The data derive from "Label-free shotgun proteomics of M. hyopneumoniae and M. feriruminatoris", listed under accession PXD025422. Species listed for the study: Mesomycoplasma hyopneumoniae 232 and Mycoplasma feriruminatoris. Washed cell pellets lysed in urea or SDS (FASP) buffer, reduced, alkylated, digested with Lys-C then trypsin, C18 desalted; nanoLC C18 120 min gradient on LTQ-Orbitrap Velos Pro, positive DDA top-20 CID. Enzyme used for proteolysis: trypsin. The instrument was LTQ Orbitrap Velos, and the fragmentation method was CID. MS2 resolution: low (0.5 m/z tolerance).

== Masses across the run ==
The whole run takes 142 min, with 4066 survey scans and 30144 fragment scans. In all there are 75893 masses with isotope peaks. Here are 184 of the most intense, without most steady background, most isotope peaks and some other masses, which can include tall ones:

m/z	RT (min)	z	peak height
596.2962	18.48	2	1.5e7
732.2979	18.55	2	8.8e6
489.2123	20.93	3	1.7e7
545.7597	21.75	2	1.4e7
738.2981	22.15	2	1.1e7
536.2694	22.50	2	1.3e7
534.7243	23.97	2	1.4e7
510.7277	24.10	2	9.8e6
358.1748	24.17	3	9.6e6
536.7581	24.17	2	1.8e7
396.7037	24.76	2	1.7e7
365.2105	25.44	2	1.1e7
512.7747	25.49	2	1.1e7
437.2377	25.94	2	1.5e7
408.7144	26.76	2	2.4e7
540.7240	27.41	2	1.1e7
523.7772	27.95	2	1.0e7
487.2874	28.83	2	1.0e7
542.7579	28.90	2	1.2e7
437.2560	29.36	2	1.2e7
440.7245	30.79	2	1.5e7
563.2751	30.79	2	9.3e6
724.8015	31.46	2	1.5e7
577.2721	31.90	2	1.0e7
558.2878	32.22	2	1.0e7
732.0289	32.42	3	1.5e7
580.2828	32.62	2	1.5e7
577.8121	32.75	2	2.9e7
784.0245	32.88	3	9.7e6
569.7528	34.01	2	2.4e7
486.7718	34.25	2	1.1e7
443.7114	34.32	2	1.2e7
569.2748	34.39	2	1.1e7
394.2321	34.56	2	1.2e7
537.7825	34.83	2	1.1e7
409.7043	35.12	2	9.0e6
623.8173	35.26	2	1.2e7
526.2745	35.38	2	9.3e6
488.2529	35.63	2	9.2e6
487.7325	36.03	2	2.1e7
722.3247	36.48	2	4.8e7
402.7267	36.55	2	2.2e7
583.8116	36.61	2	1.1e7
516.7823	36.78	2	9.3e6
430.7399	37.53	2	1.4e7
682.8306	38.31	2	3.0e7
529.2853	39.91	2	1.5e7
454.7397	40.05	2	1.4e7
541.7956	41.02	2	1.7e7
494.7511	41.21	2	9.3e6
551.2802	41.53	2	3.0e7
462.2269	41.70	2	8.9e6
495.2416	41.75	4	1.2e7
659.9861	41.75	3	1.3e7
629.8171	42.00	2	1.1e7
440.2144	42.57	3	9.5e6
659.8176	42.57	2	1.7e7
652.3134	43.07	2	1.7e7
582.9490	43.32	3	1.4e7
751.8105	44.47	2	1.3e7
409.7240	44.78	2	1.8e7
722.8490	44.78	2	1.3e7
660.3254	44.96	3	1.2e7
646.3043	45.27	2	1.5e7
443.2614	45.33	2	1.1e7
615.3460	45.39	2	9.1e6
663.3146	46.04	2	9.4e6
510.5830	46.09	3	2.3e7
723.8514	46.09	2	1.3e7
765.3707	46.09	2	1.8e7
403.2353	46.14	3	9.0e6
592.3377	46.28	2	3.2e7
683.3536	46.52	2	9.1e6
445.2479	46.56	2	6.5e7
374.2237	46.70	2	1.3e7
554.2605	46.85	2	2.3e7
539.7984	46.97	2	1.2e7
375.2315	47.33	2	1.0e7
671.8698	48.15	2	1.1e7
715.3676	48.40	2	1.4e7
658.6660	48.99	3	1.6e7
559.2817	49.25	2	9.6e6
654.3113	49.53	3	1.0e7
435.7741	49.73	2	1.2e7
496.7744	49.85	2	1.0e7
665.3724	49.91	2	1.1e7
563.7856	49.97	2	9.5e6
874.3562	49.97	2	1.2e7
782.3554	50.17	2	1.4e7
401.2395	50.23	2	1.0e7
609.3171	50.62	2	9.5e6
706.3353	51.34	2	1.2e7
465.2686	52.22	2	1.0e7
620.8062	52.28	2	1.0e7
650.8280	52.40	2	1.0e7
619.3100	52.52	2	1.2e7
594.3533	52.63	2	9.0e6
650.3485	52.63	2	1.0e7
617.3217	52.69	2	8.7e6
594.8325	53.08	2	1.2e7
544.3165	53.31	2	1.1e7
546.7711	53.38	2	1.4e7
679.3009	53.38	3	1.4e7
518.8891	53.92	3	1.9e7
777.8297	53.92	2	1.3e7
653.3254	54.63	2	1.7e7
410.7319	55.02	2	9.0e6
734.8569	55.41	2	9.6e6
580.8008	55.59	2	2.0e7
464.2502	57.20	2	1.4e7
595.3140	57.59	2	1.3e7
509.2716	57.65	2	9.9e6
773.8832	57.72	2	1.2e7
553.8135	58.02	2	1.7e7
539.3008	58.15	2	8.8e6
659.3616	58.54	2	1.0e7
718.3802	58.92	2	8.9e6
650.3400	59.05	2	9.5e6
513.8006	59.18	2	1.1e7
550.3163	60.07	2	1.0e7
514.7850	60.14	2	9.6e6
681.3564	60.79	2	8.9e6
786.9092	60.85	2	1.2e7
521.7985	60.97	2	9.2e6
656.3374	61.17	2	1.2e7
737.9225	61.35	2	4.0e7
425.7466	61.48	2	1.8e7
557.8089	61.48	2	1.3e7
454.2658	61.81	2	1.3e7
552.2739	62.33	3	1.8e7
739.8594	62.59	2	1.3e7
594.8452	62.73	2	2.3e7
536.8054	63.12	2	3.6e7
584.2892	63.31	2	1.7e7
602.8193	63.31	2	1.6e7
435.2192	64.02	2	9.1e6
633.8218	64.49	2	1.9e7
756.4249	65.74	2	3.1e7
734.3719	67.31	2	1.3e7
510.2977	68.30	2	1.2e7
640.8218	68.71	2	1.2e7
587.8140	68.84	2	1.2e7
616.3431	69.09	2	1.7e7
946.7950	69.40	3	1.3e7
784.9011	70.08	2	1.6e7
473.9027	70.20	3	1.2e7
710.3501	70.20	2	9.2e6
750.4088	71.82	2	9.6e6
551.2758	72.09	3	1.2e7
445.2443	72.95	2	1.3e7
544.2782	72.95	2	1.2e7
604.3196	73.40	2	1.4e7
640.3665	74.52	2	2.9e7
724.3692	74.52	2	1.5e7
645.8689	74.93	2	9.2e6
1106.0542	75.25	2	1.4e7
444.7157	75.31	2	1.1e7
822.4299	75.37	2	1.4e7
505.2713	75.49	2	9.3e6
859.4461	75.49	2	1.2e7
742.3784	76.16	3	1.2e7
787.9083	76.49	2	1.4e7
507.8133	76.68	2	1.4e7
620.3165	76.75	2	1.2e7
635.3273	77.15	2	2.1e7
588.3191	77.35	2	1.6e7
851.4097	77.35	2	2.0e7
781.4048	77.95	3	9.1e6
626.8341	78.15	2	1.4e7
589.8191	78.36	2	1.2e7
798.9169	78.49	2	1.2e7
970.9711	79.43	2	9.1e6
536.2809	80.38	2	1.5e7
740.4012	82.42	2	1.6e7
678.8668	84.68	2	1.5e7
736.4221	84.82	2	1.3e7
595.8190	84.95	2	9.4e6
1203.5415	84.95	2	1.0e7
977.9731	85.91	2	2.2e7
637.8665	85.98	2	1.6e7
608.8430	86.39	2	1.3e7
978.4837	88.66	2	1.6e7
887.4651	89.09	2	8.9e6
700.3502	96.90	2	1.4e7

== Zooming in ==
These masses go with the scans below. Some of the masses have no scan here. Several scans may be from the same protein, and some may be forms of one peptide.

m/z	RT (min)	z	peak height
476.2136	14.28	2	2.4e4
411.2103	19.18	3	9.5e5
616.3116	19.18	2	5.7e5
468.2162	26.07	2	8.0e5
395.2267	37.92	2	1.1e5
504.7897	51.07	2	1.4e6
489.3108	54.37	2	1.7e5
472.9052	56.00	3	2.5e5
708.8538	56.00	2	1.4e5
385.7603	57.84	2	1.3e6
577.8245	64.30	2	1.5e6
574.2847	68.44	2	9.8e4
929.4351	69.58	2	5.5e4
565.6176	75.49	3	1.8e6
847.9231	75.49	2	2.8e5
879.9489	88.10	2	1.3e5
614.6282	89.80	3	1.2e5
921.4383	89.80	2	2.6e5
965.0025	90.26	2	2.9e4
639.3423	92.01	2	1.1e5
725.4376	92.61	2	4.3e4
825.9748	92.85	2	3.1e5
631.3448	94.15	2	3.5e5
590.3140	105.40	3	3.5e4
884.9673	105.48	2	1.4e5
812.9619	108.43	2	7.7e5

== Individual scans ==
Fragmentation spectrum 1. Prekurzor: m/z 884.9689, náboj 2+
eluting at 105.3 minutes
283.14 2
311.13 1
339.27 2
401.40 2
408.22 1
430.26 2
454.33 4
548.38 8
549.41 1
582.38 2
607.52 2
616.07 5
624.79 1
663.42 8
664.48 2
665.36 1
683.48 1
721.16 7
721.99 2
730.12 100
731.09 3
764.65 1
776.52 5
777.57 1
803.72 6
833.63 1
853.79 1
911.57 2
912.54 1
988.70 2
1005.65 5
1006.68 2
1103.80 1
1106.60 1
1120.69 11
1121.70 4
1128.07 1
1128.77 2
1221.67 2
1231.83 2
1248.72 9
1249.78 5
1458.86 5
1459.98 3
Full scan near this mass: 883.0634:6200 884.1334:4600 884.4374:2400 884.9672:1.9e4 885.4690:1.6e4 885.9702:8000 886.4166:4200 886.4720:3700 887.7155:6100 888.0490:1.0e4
Suggested sequence: YFPIQDQTIDFLIR, probability 99%
Fragment ions: 548.38 (y(4)), 663.42 (y(5)), 776.52 (y(6)), 1005.65 (y(8)), 1120.69 (y(9)), 1248.72 (y(10)), 1458.86 (y(12)), 730.12 (y(12)++), 803.72 (y(13)++), 408.22 (b(3)), 1106.60 (b(9)), 1221.67 (b(10)), 430.26 (y(7)-H2O++), 988.70 (y(8)-NH3), 616.07 (y(10)-H2O++), 721.16 (y(12)-H2O++), 549.41 (y(4) isotope), 664.48 (y(5) isotope), 777.57 (y(6) isotope), 1006.68 (y(8) isotope), 1121.70 (y(9) isotope), 1249.78 (y(10) isotope), 1459.98 (y(12) isotope)

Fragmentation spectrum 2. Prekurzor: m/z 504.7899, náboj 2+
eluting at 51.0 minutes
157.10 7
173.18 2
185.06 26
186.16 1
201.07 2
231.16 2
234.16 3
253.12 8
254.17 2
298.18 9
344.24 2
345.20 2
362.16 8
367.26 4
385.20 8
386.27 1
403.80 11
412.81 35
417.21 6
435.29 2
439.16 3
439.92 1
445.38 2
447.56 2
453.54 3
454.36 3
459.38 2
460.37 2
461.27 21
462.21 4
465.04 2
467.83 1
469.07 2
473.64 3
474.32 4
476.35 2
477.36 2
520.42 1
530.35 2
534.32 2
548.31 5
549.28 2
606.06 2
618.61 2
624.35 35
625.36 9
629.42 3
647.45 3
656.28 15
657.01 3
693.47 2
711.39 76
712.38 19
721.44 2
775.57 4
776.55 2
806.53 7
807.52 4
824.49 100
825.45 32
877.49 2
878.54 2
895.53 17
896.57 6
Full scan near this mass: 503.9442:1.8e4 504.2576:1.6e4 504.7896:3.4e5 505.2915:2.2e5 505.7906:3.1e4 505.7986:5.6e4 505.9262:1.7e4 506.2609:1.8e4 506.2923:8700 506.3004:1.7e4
Suggested sequence: IALSYVQSK, probability 99%
Fragment ions: 234.16 (y(2)), 362.16 (y(3)), 461.27 (y(4)), 624.35 (y(5)), 711.39 (y(6)), 824.49 (y(7)), 412.81 (y(7)++), 895.53 (y(8)), 185.06 (b(2)), 298.18 (b(3)), 385.20 (b(4)), 548.31 (b(5)), 647.45 (b(6)), 775.57 (b(7)), 345.20 (y(3)-NH3), 806.53 (y(7)-H2O), 403.80 (y(7)-H2O++), 877.49 (y(8)-H2O), 367.26 (b(4)-H2O), 530.35 (b(5)-H2O), 629.42 (b(6)-H2O), 157.10 (a(2)), 386.27 (b(4) isotope), 462.21 (y(4) isotope), 549.28 (b(5) isotope), 625.36 (y(5) isotope), 712.38 (y(6) isotope), 776.55 (b(7) isotope), 825.45 (y(7) isotope), 896.57 (y(8) isotope)

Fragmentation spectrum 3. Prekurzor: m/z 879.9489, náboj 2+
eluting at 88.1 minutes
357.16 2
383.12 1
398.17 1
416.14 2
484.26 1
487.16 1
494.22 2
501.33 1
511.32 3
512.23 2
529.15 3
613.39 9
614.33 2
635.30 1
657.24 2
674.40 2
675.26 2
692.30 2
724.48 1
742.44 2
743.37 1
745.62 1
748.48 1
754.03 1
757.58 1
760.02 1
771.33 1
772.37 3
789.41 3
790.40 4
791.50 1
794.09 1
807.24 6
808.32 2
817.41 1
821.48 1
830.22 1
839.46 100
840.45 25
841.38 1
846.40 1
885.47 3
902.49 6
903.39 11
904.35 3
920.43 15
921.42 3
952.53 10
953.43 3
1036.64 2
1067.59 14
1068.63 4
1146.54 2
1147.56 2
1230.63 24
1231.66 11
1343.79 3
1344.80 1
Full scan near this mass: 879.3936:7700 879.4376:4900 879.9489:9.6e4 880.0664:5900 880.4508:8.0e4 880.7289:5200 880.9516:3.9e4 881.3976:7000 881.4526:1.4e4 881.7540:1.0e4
Suggested sequence: TANEIYDIPEPLLDR, probability 99%
Fragment ions: 613.39 (y(5)), 742.44 (y(6)), 839.46 (y(7)), 952.53 (y(8)), 1067.59 (y(9)), 1230.63 (y(10)), 1343.79 (y(11)), 529.15 (b(5)), 807.24 (b(7)), 920.43 (b(8)), 1146.54 (b(10)), 511.32 (b(5)-H2O), 789.41 (b(7)-H2O), 790.40 (b(7)-NH3), 902.49 (b(8)-H2O), 903.39 (b(8)-NH3), 614.33 (y(5) isotope), 743.37 (y(6) isotope), 791.50 (b(7)-NH3 isotope), 808.32 (b(7) isotope), 840.45 (y(7) isotope), 904.35 (b(8)-NH3 isotope), 921.42 (b(8) isotope), 953.43 (y(8) isotope), 1068.63 (y(9) isotope), 1147.56 (b(10) isotope), 1231.66 (y(10) isotope), 1344.80 (y(11) isotope)

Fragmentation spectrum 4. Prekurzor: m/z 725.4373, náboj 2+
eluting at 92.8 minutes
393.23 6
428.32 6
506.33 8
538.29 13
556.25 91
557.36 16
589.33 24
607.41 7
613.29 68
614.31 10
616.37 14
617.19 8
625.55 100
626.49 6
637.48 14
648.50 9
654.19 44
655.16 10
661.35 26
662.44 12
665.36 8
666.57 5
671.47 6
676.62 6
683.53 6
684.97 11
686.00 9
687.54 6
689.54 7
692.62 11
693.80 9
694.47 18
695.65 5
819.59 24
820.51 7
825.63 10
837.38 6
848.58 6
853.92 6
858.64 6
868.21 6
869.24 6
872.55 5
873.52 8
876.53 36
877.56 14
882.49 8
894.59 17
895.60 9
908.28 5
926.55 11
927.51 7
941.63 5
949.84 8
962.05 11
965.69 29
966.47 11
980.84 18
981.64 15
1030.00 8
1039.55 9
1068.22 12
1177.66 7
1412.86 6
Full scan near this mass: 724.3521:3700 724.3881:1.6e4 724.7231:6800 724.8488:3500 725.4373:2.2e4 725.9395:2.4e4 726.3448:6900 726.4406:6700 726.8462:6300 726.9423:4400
Suggested sequence: SIPILTLVGPPGTGK, probability 90%
Fragment ions: 556.25 (y(6)), 613.29 (y(7)), 825.63 (y(9)), 926.55 (y(10)), 1039.55 (y(11)), 837.38 (b(8)), 894.59 (b(9)), 538.29 (y(6)-H2O), 694.47 (y(8)-H2O), 393.23 (b(4)-H2O), 506.33 (b(5)-H2O), 607.41 (b(6)-H2O), 819.59 (b(8)-H2O), 876.53 (b(9)-H2O), 625.55 (b(6) or y(13)++), 557.36 (y(6) isotope), 614.31 (y(7) isotope), 695.65 (y(8)-H2O isotope), 820.51 (b(8)-H2O isotope), 877.56 (b(9)-H2O isotope), 895.60 (b(9) isotope), 927.51 (y(10) isotope)

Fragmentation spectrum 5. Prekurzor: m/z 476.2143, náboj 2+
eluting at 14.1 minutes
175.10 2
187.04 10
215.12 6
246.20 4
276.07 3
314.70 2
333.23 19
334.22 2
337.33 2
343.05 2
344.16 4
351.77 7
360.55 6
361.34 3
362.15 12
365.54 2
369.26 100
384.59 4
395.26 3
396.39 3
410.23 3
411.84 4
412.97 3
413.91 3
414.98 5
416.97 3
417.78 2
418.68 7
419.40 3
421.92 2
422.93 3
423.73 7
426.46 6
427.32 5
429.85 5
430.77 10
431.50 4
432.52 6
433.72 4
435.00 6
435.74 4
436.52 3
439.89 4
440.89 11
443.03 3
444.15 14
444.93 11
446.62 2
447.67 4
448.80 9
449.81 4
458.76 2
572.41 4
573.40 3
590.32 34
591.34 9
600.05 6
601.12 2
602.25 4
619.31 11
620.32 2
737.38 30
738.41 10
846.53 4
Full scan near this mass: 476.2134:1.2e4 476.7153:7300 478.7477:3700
Suggested sequence: DVM(ox)QESAR, probability 99%
Fragment ions: 175.10 (y(1)), 246.20 (y(2)), 333.23 (y(3)), 590.32 (y(5)), 737.38 (y(6)), 369.26 (y(6)++), 215.12 (b(2)), 362.15 (b(3)), 619.31 (b(5)), 344.16 (b(3)-H2O), 602.25 (b(5)-NH3), 187.04 (a(2)), 591.34 (y(5) isotope), 620.32 (b(5) isotope), 738.41 (y(6) isotope)

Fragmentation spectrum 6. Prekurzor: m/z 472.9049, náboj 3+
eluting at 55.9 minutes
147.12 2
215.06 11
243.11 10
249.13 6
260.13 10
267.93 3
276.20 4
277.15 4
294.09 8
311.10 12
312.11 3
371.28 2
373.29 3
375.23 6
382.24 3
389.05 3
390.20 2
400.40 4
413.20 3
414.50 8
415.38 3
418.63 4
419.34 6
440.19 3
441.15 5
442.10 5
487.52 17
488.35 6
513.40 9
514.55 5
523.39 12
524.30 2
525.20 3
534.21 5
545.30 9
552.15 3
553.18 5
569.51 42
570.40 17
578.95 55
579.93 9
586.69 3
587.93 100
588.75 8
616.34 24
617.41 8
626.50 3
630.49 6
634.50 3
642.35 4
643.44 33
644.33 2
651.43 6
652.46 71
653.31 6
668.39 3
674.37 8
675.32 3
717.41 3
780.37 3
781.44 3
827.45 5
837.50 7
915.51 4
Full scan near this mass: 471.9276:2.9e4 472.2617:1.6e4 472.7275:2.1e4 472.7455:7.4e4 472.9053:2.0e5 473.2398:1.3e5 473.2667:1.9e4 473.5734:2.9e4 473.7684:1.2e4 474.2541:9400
Suggested sequence: LEEAHYGLDEIK, probability 99%
Fragment ions: 147.12 (y(1)), 260.13 (y(2)), 674.37 (y(6)), 837.50 (y(7)), 419.34 (y(7)++), 487.52 (y(8)++), 523.39 (y(9)++), 587.93 (y(10)++), 652.46 (y(11)++), 243.11 (b(2)), 643.44 (y(11)-H2O++), 215.06 (a(2)), 578.95 (b(10)++ or y(10)-H2O++), 675.32 (y(6) isotope)

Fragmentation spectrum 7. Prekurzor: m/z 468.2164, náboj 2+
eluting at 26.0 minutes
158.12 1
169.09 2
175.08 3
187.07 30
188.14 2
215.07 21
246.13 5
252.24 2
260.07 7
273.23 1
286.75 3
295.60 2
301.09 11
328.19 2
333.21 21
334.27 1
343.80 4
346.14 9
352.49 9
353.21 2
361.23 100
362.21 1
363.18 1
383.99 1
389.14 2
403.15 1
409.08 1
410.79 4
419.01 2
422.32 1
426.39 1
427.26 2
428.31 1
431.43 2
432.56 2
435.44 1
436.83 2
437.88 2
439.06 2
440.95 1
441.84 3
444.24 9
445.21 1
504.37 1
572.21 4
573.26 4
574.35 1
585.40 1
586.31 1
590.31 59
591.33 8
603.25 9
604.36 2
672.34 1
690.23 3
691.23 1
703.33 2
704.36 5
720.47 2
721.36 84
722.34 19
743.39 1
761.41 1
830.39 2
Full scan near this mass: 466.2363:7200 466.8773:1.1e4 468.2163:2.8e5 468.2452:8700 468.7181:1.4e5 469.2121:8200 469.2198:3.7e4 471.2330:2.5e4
Relative to scan 5, the neutral mass is about 16.00 Da lighter. The peaks in common include scan 5's b(2), y(1), y(2), y(3) and y(5). Moved by the same mass, divided by the ion's charge: scan 5's b(3) to 346.14, b(5) to 603.25, y(6) to 721.36, y(6)++ to 361.23.
Suggested sequence: DVMQESAR, probability 99%
Fragment ions: 175.08 (y(1)), 246.13 (y(2)), 333.21 (y(3)), 590.31 (y(5)), 295.60 (y(5)++), 721.36 (y(6)), 361.23 (y(6)++), 410.79 (y(7)++), 215.07 (b(2)), 346.14 (b(3)), 603.25 (b(5)), 690.23 (b(6)), 444.24 (y(4)-H2O), 572.21 (y(5)-H2O), 573.26 (y(5)-NH3), 703.33 (y(6)-H2O), 704.36 (y(6)-NH3), 328.19 (b(3)-H2O), 187.07 (a(2)), 574.35 (y(5)-NH3 isotope), 591.33 (y(5) isotope), 604.36 (b(5) isotope), 691.23 (b(6) isotope), 722.34 (y(6) isotope)

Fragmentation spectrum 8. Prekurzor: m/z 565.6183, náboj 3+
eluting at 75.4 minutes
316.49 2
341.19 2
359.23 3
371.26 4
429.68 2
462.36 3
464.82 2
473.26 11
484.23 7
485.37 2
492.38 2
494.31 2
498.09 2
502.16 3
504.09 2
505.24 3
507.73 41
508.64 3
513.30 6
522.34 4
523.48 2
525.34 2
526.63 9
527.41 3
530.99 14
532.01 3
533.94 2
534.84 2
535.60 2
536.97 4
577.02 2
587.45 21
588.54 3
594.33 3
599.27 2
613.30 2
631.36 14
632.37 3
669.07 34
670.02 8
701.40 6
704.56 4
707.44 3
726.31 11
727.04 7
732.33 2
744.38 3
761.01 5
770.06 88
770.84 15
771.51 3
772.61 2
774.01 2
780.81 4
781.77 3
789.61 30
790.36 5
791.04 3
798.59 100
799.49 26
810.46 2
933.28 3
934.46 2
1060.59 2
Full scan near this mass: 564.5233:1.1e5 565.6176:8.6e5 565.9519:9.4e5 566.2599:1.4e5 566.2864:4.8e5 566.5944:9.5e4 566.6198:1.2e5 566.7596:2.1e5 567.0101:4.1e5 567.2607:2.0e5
Suggested sequence: VGSDYIDSNLFLSHK, probability 99%
Fragment ions: 371.26 (y(3)), 484.23 (y(4)), 631.36 (y(5)), 744.38 (y(6)), 473.26 (y(8)++), 1060.59 (y(9)), 530.99 (y(9)++), 587.45 (y(10)++), 669.07 (y(11)++), 770.06 (y(13)++), 798.59 (y(14)++), 359.23 (b(4)), 522.34 (b(5)), 789.61 (y(14)-H2O++), 526.63 (y(14)-H2O+++), 726.31 (y(12)++ or y(6)-H2O), 485.37 (y(4) isotope), 632.37 (y(5) isotope)

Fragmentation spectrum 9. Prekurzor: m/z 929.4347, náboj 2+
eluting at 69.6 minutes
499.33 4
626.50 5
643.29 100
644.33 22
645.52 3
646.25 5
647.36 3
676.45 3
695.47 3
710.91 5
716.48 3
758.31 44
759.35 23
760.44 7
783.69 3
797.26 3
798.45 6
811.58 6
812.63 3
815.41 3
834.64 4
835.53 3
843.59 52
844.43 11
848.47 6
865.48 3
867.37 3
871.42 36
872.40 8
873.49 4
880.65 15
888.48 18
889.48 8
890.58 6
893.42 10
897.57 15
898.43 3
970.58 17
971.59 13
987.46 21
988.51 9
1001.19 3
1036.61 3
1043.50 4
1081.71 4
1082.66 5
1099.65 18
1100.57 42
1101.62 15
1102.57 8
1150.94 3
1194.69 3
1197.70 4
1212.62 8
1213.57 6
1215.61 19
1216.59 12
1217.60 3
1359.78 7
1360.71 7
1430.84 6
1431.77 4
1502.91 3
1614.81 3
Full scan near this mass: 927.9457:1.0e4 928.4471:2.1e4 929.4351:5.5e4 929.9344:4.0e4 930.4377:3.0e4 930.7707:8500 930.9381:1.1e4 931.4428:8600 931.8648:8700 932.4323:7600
Suggested sequence: GDPSAAM(ox)LEVLDPEQNR, probability 99%
Fragment ions: 643.29 (y(5)), 758.31 (y(6)), 871.42 (y(7)), 970.58 (y(8)), 1099.65 (y(9)), 1212.62 (y(10)), 1359.78 (y(11)), 1430.84 (y(12)), 843.59 (y(15)++), 499.33 (b(6)), 646.25 (b(7)), 888.48 (b(9)), 987.46 (b(10)), 1100.57 (b(11)), 1215.61 (b(12)), 1194.69 (y(10)-H2O), 1197.70 (b(12)-H2O), 644.33 (y(5) isotope), 872.40 (y(7) isotope), 889.48 (b(9) isotope), 971.59 (y(8) isotope), 988.51 (b(10) isotope), 1101.62 (b(11) isotope), 1213.57 (y(10) isotope), 1216.59 (b(12) isotope), 1360.71 (y(11) isotope), 1431.77 (y(12) isotope)

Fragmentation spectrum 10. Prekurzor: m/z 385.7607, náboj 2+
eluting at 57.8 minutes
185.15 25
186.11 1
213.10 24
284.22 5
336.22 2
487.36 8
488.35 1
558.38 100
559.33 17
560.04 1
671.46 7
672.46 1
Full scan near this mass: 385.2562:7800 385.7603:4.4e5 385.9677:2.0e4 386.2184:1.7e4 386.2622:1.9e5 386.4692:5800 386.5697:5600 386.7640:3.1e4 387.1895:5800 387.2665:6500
Suggested sequence: VLAIGGLK, probability 90%
Fragment ions: 487.36 (y(5)), 558.38 (y(6)), 671.46 (y(7)), 213.10 (b(2)), 284.22 (b(3)), 185.15 (a(2)), 488.35 (y(5) isotope), 559.33 (y(6) isotope), 672.46 (y(7) isotope)

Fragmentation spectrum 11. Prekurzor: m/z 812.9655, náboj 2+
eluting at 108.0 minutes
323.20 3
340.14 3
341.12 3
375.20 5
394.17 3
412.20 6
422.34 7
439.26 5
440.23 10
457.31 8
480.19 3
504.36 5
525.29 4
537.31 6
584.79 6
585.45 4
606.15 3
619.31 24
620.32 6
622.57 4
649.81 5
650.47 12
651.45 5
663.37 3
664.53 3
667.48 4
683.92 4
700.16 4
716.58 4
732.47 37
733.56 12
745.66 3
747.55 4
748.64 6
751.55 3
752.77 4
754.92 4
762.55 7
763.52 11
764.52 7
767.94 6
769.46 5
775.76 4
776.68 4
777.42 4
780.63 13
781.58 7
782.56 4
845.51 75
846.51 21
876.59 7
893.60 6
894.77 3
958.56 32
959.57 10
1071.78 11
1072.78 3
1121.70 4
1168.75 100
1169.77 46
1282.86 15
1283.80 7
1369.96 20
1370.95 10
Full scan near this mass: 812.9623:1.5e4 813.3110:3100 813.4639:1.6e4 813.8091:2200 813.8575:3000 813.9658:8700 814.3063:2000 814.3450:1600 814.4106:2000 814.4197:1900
Suggested sequence: VGVSNPLILLDEIDK, probability 99%
Fragment ions: 375.20 (y(3)), 504.36 (y(4)), 619.31 (y(5)), 732.47 (y(6)), 845.51 (y(7)), 958.56 (y(8)), 1071.78 (y(9)), 1168.75 (y(10)), 1282.86 (y(11)), 1369.96 (y(12)), 457.31 (b(5)), 667.48 (b(7)), 780.63 (b(8)), 893.60 (b(9)), 1121.70 (b(11)), 439.26 (b(5)-H2O), 440.23 (b(5)-NH3), 537.31 (b(6)-NH3), 650.47 (b(7)-NH3), 762.55 (b(8)-H2O), 876.59 (b(9)-NH3), 763.52 (b(8)-NH3 or y(14)++), 620.32 (y(5) isotope), 651.45 (b(7)-NH3 isotope), 733.56 (y(6) isotope), 781.58 (b(8) isotope), 846.51 (y(7) isotope), 894.77 (b(9) isotope), 959.57 (y(8) isotope), 1072.78 (y(9) isotope), 1169.77 (y(10) isotope), 1283.80 (y(11) isotope), 1370.95 (y(12) isotope)

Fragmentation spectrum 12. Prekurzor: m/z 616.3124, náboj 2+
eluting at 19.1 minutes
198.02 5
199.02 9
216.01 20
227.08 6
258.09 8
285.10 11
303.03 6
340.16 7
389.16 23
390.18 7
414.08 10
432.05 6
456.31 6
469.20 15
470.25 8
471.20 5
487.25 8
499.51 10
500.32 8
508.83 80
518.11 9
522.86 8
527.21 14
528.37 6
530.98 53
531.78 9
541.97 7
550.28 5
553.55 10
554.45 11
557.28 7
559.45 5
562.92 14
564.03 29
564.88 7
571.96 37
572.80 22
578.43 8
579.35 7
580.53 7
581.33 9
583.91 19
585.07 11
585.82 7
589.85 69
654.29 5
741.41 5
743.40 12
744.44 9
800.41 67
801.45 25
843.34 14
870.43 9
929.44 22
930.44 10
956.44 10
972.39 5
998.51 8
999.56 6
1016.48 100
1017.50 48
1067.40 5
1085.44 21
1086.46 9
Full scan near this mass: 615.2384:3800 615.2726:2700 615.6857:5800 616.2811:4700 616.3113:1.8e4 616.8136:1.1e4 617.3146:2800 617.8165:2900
Suggested sequence: SQSEGKPELEK, probability 99%
Fragment ions: 389.16 (y(3)), 518.11 (y(4)), 743.40 (y(6)), 800.41 (y(7)), 929.44 (y(8)), 1016.48 (y(9)), 508.83 (y(9)++), 216.01 (b(2)), 303.03 (b(3)), 432.05 (b(4)), 843.34 (b(8)), 956.44 (b(9)), 1085.44 (b(10)), 258.09 (y(2)-H2O), 998.51 (y(9)-H2O), 198.02 (b(2)-H2O), 199.02 (b(2)-NH3), 285.10 (b(3)-H2O), 414.08 (b(4)-H2O), 1067.40 (b(10)-H2O), 390.18 (y(3) isotope), 801.45 (y(7) isotope), 930.44 (y(8) isotope), 1017.50 (y(9) isotope), 1086.46 (b(10) isotope)

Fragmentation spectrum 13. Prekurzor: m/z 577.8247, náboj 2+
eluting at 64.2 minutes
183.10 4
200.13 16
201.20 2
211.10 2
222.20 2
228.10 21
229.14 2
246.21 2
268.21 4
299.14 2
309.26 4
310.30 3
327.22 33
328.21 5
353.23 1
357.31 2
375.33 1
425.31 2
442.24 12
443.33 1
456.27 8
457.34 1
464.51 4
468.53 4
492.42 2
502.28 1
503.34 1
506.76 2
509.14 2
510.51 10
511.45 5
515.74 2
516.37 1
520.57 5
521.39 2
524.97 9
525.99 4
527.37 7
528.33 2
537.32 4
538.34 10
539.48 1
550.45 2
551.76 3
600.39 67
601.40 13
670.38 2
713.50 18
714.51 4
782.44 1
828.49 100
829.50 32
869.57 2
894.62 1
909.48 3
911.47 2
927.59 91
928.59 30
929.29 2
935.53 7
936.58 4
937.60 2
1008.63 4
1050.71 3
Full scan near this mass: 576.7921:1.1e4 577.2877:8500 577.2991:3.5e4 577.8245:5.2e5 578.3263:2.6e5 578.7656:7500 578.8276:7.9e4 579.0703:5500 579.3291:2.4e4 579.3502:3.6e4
Suggested sequence: NLVDIPQEVK, probability 99%
Fragment ions: 246.21 (y(2)), 503.34 (y(4)), 600.39 (y(5)), 713.50 (y(6)), 828.49 (y(7)), 927.59 (y(8)), 464.51 (y(8)++), 228.10 (b(2)), 327.22 (b(3)), 442.24 (b(4)), 909.48 (b(8)), 1008.63 (b(9)), 309.26 (b(3)-H2O), 425.31 (b(4)-NH3), 537.32 (b(5)-H2O), 538.34 (b(5)-NH3), 200.13 (a(2)), 527.37 (a(5)), 443.33 (b(4) isotope), 539.48 (b(5)-NH3 isotope), 601.40 (y(5) isotope), 714.51 (y(6) isotope), 829.50 (y(7) isotope), 928.59 (y(8) isotope)

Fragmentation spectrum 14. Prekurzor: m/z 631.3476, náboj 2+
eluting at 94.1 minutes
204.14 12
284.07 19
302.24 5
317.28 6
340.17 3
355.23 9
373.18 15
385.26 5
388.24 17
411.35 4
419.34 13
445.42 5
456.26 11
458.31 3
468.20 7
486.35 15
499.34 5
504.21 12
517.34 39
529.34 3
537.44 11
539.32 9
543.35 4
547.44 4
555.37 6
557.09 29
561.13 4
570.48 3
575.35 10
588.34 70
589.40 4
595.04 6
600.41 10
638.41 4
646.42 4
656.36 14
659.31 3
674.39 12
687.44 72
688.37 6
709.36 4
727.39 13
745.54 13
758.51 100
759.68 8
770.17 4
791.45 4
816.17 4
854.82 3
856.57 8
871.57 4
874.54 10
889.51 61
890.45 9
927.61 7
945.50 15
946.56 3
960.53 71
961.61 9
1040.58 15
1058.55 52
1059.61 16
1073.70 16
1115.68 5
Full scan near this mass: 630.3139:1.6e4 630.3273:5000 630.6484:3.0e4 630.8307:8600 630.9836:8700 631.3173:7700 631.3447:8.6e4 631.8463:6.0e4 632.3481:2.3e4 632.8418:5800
Suggested sequence: TSIAMAVAEAIGK, probability 99%
Fragment ions: 204.14 (y(2)), 317.28 (y(3)), 388.24 (y(4)), 517.34 (y(5)), 588.34 (y(6)), 687.44 (y(7)), 758.51 (y(8)), 889.51 (y(9)), 445.42 (y(9)++), 960.53 (y(10)), 1073.70 (y(11)), 537.44 (y(11)++), 302.24 (b(3)), 373.18 (b(4)), 504.21 (b(5)), 575.35 (b(6)), 674.39 (b(7)), 745.54 (b(8)), 874.54 (b(9)), 945.50 (b(10)), 1058.55 (b(11)), 1115.68 (b(12)), 499.34 (y(5)-H2O), 570.48 (y(6)-H2O), 871.57 (y(9)-H2O), 284.07 (b(3)-H2O), 355.23 (b(4)-H2O), 486.35 (b(5)-H2O), 656.36 (b(7)-H2O), 727.39 (b(8)-H2O), 927.61 (b(10)-H2O), 1040.58 (b(11)-H2O), 646.42 (a(7)), 589.40 (y(6) isotope), 688.37 (y(7) isotope), 759.68 (y(8) isotope), 890.45 (y(9) isotope), 946.56 (b(10) isotope), 961.61 (y(10) isotope), 1059.61 (b(11) isotope)

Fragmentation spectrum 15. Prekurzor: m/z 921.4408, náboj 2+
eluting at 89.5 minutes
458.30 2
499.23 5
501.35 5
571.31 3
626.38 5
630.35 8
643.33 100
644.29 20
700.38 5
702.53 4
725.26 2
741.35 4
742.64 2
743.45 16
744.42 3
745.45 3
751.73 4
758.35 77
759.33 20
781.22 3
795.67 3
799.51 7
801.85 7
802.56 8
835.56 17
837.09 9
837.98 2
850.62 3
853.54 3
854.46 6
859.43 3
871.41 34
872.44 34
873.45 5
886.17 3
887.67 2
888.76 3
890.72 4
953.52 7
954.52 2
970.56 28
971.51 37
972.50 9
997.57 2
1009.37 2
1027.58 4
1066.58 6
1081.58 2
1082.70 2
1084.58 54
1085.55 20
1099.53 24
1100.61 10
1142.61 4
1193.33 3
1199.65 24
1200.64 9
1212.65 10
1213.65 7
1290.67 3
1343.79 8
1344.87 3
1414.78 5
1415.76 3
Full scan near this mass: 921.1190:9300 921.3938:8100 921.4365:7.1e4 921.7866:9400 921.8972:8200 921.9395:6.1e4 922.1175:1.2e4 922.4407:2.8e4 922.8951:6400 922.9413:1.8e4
Against scan 9, the neutral mass is about 15.99 Da lighter. Shared peaks include that scan's b(6), y(5), y(6), y(7), y(8), y(9) and y(10). Moved by the same mass: scan 9's b(7) to 630.35, b(10) to 971.51, b(11) to 1084.58, b(12) to 1199.65, y(11) to 1343.79.
Suggested sequence: GDPSAAMLEVLDPEQNR, probability 99%
Fragment ions: 643.33 (y(5)), 758.35 (y(6)), 871.41 (y(7)), 970.56 (y(8)), 1099.53 (y(9)), 1212.65 (y(10)), 1343.79 (y(11)), 1414.78 (y(12)), 835.56 (y(15)++), 499.23 (b(6)), 630.35 (b(7)), 971.51 (b(10)), 1084.58 (b(11)), 1199.65 (b(12)), 626.38 (y(5)-NH3), 741.35 (y(6)-NH3), 853.54 (y(7)-H2O), 1081.58 (y(9)-H2O), 1066.58 (b(11)-H2O), 743.45 (b(8) or y(13)++), 644.29 (y(5) isotope), 759.33 (y(6) isotope), 972.50 (b(10) isotope), 1085.55 (b(11) isotope), 1100.61 (y(9) isotope), 1200.64 (b(12) isotope), 1213.65 (y(10) isotope), 1344.87 (y(11) isotope), 1415.76 (y(12) isotope)

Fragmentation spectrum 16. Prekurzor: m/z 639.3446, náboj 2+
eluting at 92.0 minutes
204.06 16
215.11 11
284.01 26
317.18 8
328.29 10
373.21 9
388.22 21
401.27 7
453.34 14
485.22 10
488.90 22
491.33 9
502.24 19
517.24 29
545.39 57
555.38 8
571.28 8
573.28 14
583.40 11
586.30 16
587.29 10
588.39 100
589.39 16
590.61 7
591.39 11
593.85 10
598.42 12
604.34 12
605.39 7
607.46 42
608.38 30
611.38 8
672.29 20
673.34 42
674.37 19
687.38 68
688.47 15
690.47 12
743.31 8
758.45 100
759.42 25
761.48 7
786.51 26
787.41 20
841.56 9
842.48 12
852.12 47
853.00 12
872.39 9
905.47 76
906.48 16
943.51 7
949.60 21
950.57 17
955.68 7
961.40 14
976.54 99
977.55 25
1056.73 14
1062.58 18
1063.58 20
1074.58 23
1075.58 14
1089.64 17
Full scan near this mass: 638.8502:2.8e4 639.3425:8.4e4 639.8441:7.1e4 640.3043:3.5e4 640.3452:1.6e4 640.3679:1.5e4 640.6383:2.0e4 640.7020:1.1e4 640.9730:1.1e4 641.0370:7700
Relative to scan 14, this peptide measures about 15.99 Da heavier. Recurring here: scan 14's b(4), y(2), y(3), y(4), y(5), y(6), y(7) and y(8). Moved by the same mass: scan 14's b(6) to 591.39, b(7) to 690.47, b(8) to 761.48, b(10) to 961.40, b(11) to 1074.58.
Suggested sequence: TSIAM(ox)AVAEAIGK, probability 99%
Fragment ions: 204.06 (y(2)), 317.18 (y(3)), 388.22 (y(4)), 517.24 (y(5)), 588.39 (y(6)), 687.38 (y(7)), 758.45 (y(8)), 905.47 (y(9)), 453.34 (y(9)++), 976.54 (y(10)), 488.90 (y(10)++), 1089.64 (y(11)), 545.39 (y(11)++), 373.21 (b(4)), 591.39 (b(6)), 690.47 (b(7)), 761.48 (b(8)), 961.40 (b(10)), 1074.58 (b(11)), 571.28 (y(6)-NH3), 502.24 (b(5)-H2O), 573.28 (b(6)-H2O), 672.29 (b(7)-H2O), 743.31 (b(8)-H2O), 872.39 (b(9)-H2O), 943.51 (b(10)-H2O), 589.39 (y(6) isotope), 688.47 (y(7) isotope), 759.42 (y(8) isotope), 906.48 (y(9) isotope), 977.55 (y(10) isotope), 1075.58 (b(11) isotope)

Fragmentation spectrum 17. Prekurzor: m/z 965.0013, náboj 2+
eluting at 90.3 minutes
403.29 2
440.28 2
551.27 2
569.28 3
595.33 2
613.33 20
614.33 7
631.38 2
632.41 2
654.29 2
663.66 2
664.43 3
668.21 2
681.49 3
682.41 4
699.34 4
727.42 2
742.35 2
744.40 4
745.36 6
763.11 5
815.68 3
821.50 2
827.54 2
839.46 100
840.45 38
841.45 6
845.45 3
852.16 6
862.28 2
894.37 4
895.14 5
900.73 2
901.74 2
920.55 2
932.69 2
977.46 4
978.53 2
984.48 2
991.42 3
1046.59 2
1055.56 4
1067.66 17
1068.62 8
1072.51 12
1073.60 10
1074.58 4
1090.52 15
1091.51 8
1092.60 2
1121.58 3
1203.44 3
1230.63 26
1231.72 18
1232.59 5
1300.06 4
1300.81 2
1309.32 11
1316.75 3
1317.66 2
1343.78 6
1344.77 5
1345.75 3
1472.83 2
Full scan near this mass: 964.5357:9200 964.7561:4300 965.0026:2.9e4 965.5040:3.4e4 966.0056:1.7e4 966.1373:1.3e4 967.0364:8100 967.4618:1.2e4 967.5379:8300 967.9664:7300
Compared with scan 3, this peptide measures about 170.10 Da heavier. Shared peaks include that scan's y(5), y(6), y(7), y(9), y(10) and y(11). Shifted by that mass: that scan's b(5) to 699.34 (b(7) here), b(7) to 977.46 (b(9) here), b(8) to 1090.52 (b(10) here), b(10) to 1316.75 (b(12) here).
Suggested sequence: VATANEIYDIPEPLLDR, probability 99%
Fragment ions: 403.29 (y(3)), 613.33 (y(5)), 742.35 (y(6)), 839.46 (y(7)), 1067.66 (y(9)), 1230.63 (y(10)), 1343.78 (y(11)), 1472.83 (y(12)), 699.34 (b(7)), 977.46 (b(9)), 1090.52 (b(10)), 1316.75 (b(12)), 595.33 (y(5)-H2O), 821.50 (y(7)-H2O), 440.28 (b(5)-NH3), 569.28 (b(6)-NH3), 681.49 (b(7)-H2O), 682.41 (b(7)-NH3), 845.45 (b(8)-NH3), 1072.51 (b(10)-H2O), 614.33 (y(5) isotope), 840.45 (y(7) isotope), 978.53 (b(9) isotope), 1068.62 (y(9) isotope), 1073.60 (b(10)-H2O isotope), 1091.51 (b(10) isotope), 1231.72 (y(10) isotope), 1317.66 (b(12) isotope), 1344.77 (y(11) isotope)

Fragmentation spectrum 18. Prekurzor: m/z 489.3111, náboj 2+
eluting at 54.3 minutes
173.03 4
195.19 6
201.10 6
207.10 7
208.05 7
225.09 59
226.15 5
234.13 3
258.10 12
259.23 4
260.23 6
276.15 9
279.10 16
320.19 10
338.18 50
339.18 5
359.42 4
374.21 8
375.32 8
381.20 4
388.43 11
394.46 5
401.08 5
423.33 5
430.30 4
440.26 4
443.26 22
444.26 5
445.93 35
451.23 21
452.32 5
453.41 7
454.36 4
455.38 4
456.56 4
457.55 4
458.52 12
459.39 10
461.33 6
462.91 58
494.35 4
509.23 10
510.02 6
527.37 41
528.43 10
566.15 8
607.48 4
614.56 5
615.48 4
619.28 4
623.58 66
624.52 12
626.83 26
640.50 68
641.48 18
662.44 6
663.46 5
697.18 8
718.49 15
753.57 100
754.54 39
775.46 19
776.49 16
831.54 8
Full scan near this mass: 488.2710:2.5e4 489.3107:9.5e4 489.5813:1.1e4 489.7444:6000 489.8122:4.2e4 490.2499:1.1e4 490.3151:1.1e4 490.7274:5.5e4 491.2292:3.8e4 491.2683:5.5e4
Suggested sequence: SHLIPAVLK, probability 99%
Fragment ions: 260.23 (y(2)), 359.42 (y(3)), 430.30 (y(4)), 527.37 (y(5)), 640.50 (y(6)), 753.57 (y(7)), 445.93 (y(8)++), 225.09 (b(2)), 338.18 (b(3)), 451.23 (b(4)), 619.28 (b(6)), 718.49 (b(7)), 831.54 (b(8)), 207.10 (b(2)-H2O), 320.19 (b(3)-H2O), 423.33 (a(4)), 452.32 (b(4) isotope), 528.43 (y(5) isotope), 641.48 (y(6) isotope), 754.54 (y(7) isotope)

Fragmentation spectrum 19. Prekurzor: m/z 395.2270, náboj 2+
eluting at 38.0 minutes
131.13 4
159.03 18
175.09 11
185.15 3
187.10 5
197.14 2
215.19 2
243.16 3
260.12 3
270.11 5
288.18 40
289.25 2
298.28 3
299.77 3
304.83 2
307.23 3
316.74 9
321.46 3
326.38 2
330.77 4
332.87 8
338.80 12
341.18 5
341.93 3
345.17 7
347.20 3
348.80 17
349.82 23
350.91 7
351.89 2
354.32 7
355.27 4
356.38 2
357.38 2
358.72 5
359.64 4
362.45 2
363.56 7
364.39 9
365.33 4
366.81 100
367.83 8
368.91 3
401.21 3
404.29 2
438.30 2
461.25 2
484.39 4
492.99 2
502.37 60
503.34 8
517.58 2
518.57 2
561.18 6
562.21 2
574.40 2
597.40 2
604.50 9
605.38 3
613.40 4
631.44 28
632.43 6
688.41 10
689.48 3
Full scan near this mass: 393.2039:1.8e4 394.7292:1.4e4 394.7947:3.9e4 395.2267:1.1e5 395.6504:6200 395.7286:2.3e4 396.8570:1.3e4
Suggested sequence: TGEITLR, probability 98%
Fragment ions: 175.09 (y(1)), 502.37 (y(4)), 631.44 (y(5)), 688.41 (y(6)), 159.03 (b(2)), 401.21 (b(4)), 613.40 (y(5)-H2O), 270.11 (b(3)-H2O), 597.40 (b(6)-H2O), 131.13 (a(2)), 260.12 (a(3)), 288.18 (y(2) or b(3)), 503.34 (y(4) isotope), 632.43 (y(5) isotope), 689.48 (y(6) isotope)

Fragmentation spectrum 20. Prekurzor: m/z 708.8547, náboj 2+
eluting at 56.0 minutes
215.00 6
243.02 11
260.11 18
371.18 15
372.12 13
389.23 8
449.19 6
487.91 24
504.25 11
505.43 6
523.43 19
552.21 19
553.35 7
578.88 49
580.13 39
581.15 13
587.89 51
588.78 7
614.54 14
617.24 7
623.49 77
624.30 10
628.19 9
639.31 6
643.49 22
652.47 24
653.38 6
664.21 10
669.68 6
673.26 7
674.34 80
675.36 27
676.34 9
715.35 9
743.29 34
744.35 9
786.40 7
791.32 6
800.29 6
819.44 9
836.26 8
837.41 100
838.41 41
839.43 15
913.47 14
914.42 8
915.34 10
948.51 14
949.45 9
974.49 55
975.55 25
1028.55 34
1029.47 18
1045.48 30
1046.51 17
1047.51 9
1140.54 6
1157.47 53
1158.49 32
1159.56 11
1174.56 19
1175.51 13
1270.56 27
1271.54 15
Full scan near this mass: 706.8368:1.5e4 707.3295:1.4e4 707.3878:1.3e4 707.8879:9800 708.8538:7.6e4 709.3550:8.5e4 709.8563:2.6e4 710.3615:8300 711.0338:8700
The same neutral mass as scan 6, at another charge and at about the same time. Shared peaks include that scan's b(2), y(2), y(6), y(7), y(8)++, y(9)++, y(10)++ and y(11)++.
Suggested sequence: LEEAHYGLDEIK, probability 99%
Fragment ions: 260.11 (y(2)), 389.23 (y(3)), 504.25 (y(4)), 617.24 (y(5)), 674.34 (y(6)), 837.41 (y(7)), 974.49 (y(8)), 487.91 (y(8)++), 1045.48 (y(9)), 523.43 (y(9)++), 1174.56 (y(10)), 587.89 (y(10)++), 652.47 (y(11)++), 243.02 (b(2)), 372.12 (b(3)), 580.13 (b(5)), 743.29 (b(6)), 800.29 (b(7)), 913.47 (b(8)), 1028.55 (b(9)), 1157.47 (b(10)), 1270.56 (b(11)), 371.18 (y(3)-H2O), 819.44 (y(7)-H2O), 1140.54 (b(10)-NH3), 215.00 (a(2)), 552.21 (a(5)), 715.35 (a(6)), 581.15 (b(5) isotope), 675.36 (y(6) isotope), 744.35 (b(6) isotope), 838.41 (y(7) isotope), 914.42 (b(8) isotope), 975.55 (y(8) isotope), 1029.47 (b(9) isotope), 1046.51 (y(9) isotope), 1158.49 (b(10) isotope), 1175.51 (y(10) isotope), 1271.54 (b(11) isotope)

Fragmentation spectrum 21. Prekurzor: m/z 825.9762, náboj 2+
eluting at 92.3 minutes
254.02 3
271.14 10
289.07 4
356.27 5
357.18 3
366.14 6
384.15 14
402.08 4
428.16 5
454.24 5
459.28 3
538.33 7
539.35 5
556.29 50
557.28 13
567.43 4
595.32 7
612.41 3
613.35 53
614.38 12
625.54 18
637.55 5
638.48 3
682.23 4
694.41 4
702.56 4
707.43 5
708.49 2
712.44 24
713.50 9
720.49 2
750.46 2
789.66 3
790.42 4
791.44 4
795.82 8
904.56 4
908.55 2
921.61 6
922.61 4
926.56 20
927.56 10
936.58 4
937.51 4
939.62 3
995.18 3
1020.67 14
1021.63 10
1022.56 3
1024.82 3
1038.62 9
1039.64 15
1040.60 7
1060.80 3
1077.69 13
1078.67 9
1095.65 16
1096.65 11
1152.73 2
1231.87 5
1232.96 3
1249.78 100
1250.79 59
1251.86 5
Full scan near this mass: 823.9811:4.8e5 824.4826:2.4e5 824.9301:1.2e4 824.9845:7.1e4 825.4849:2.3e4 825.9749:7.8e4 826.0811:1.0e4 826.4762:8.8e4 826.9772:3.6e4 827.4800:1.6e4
Against scan 4, this peptide measures about 201.08 Da heavier. Shared peaks include that scan's y(6), y(7), y(10) and y(11). Moved by the same mass: scan 4's b(8) to 1038.62 (b(10) here), b(9) to 1095.65 (b(11) here).
Suggested sequence: SNSIPILTLVGPPGTGK, probability 99%
Fragment ions: 459.28 (y(5)), 556.29 (y(6)), 613.35 (y(7)), 712.44 (y(8)), 926.56 (y(10)), 1039.64 (y(11)), 1152.73 (y(12)), 1249.78 (y(13)), 625.54 (y(13)++), 289.07 (b(3)), 402.08 (b(4)), 612.41 (b(6)), 939.62 (b(9)), 1038.62 (b(10)), 1095.65 (b(11)), 538.33 (y(6)-H2O), 694.41 (y(8)-H2O), 908.55 (y(10)-H2O), 271.14 (b(3)-H2O), 384.15 (b(4)-H2O), 707.43 (b(7)-H2O), 921.61 (b(9)-H2O), 1020.67 (b(10)-H2O), 1077.69 (b(11)-H2O), 557.28 (y(6) isotope), 614.38 (y(7) isotope), 713.50 (y(8) isotope), 927.56 (y(10) isotope), 1040.60 (y(11) isotope), 1096.65 (b(11) isotope), 1250.79 (y(13) isotope)

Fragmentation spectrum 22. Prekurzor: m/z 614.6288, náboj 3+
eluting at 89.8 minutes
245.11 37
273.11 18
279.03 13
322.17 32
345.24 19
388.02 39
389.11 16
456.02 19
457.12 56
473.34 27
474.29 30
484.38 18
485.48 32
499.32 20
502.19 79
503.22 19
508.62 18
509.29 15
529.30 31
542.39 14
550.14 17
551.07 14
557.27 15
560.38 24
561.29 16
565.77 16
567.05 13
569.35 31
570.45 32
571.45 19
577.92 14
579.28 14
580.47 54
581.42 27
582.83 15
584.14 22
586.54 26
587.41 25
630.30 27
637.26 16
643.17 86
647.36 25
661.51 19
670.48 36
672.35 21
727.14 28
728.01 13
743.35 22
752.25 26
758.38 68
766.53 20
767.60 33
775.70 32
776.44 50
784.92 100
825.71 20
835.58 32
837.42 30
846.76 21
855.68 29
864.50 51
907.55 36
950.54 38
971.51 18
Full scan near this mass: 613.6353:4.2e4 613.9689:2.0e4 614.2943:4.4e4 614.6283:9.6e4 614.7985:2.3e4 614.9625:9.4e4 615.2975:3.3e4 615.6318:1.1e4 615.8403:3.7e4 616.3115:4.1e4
Same neutral mass as scan 15, in a different charge state and at about the same time. Shared peaks include that scan's b(6), b(7), b(10), y(5), y(6) and y(15)++.
Suggested sequence: GDPSAAMLEVLDPEQNR, probability 98%
Fragment ions: 643.17 (y(5)), 322.17 (y(5)++), 758.38 (y(6)), 550.14 (y(9)++), 672.35 (y(11)++), 835.58 (y(15)++), 499.32 (b(6)), 630.30 (b(7)), 971.51 (b(10)), 743.35 (b(8) or y(13)++)

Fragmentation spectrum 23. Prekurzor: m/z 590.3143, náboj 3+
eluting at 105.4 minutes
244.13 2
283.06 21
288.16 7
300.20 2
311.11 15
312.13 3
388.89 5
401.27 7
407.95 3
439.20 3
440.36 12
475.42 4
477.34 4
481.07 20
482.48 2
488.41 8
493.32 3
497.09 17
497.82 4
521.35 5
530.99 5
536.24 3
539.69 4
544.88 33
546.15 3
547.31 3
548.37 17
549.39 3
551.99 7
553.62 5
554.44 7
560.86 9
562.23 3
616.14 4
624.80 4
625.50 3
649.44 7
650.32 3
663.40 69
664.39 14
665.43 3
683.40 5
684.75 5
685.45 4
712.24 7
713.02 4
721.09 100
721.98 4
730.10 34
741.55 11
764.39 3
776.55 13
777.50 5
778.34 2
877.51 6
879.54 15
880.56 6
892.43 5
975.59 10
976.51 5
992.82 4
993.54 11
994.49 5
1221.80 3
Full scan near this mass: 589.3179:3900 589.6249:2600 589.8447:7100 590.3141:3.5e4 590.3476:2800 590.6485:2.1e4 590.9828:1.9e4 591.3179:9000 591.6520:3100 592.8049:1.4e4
Same neutral mass as scan 1, in a different charge state and at about the same time. The peaks in common include scan 1's y(4), y(5), y(6) and y(12)++.
Suggested sequence: YFPIQDQTIDFLIR, probability 99%
Fragment ions: 288.16 (y(2)), 401.27 (y(3)), 548.37 (y(4)), 663.40 (y(5)), 776.55 (y(6)), 877.51 (y(7)), 439.20 (y(7)++), 560.86 (y(9)++), 624.80 (y(10)++), 730.10 (y(12)++), 311.11 (b(2)), 521.35 (b(4)), 649.44 (b(5)), 764.39 (b(6)), 892.43 (b(7)), 993.54 (b(8)), 497.09 (b(8)++), 741.55 (b(12)++), 721.09 (y(12)-H2O++), 488.41 (b(8)-H2O++), 544.88 (b(9)-H2O++), 283.06 (a(2)), 493.32 (a(4)), 549.39 (y(4) isotope), 650.32 (b(5) isotope), 664.39 (y(5) isotope), 777.50 (y(6) isotope), 994.49 (b(8) isotope)

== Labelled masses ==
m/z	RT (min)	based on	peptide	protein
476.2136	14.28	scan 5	DVM(ox)QESAR	lon
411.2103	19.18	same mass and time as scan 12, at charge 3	SQSEGKPELEK	lon
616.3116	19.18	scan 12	SQSEGKPELEK	lon
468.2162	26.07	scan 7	DVMQESAR	lon
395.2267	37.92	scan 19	TGEITLR	lon
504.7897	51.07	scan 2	IALSYVQSK	lon
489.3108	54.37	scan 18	SHLIPAVLK	lon
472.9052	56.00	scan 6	LEEAHYGLDEIK	lon
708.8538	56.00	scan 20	LEEAHYGLDEIK	lon
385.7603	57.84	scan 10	VLAIGGLK	lon
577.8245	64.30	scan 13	NLVDIPQEVK	lon
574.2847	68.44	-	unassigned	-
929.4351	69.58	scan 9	GDPSAAM(ox)LEVLDPEQNR	lon
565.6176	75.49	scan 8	VGSDYIDSNLFLSHK	lon
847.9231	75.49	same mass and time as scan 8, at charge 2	VGSDYIDSNLFLSHK	lon
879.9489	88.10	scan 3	TANEIYDIPEPLLDR	lon
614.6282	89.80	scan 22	GDPSAAMLEVLDPEQNR	lon
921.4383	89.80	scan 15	GDPSAAMLEVLDPEQNR	lon
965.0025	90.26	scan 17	VATANEIYDIPEPLLDR	lon
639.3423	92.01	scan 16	TSIAM(ox)AVAEAIGK	lon
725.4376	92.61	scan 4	SIPILTLVGPPGTGK	lon
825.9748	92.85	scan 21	SNSIPILTLVGPPGTGK	lon
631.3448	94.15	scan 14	TSIAMAVAEAIGK	lon
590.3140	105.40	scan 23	YFPIQDQTIDFLIR	lon
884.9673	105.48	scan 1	YFPIQDQTIDFLIR	lon
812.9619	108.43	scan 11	VGVSNPLILLDEIDK	lon

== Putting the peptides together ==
- Scans 1, 2, 3, 4, 5, 6, 7, 8, 9, 10, 11, 12, 13, 14, 15, 16, 17, 18, 19, 20, 21, 22 and 23: 17 peptides of Lon protease (lon, Q600B5, Mesomycoplasma hyopneumoniae). These scans cover residues 387-398, 413-438, 444-473, 511-525, 532-548, 567-583, 603-611, 619-632, 731-747, 802-808, 811-818 and 841-850 of its 870 residues.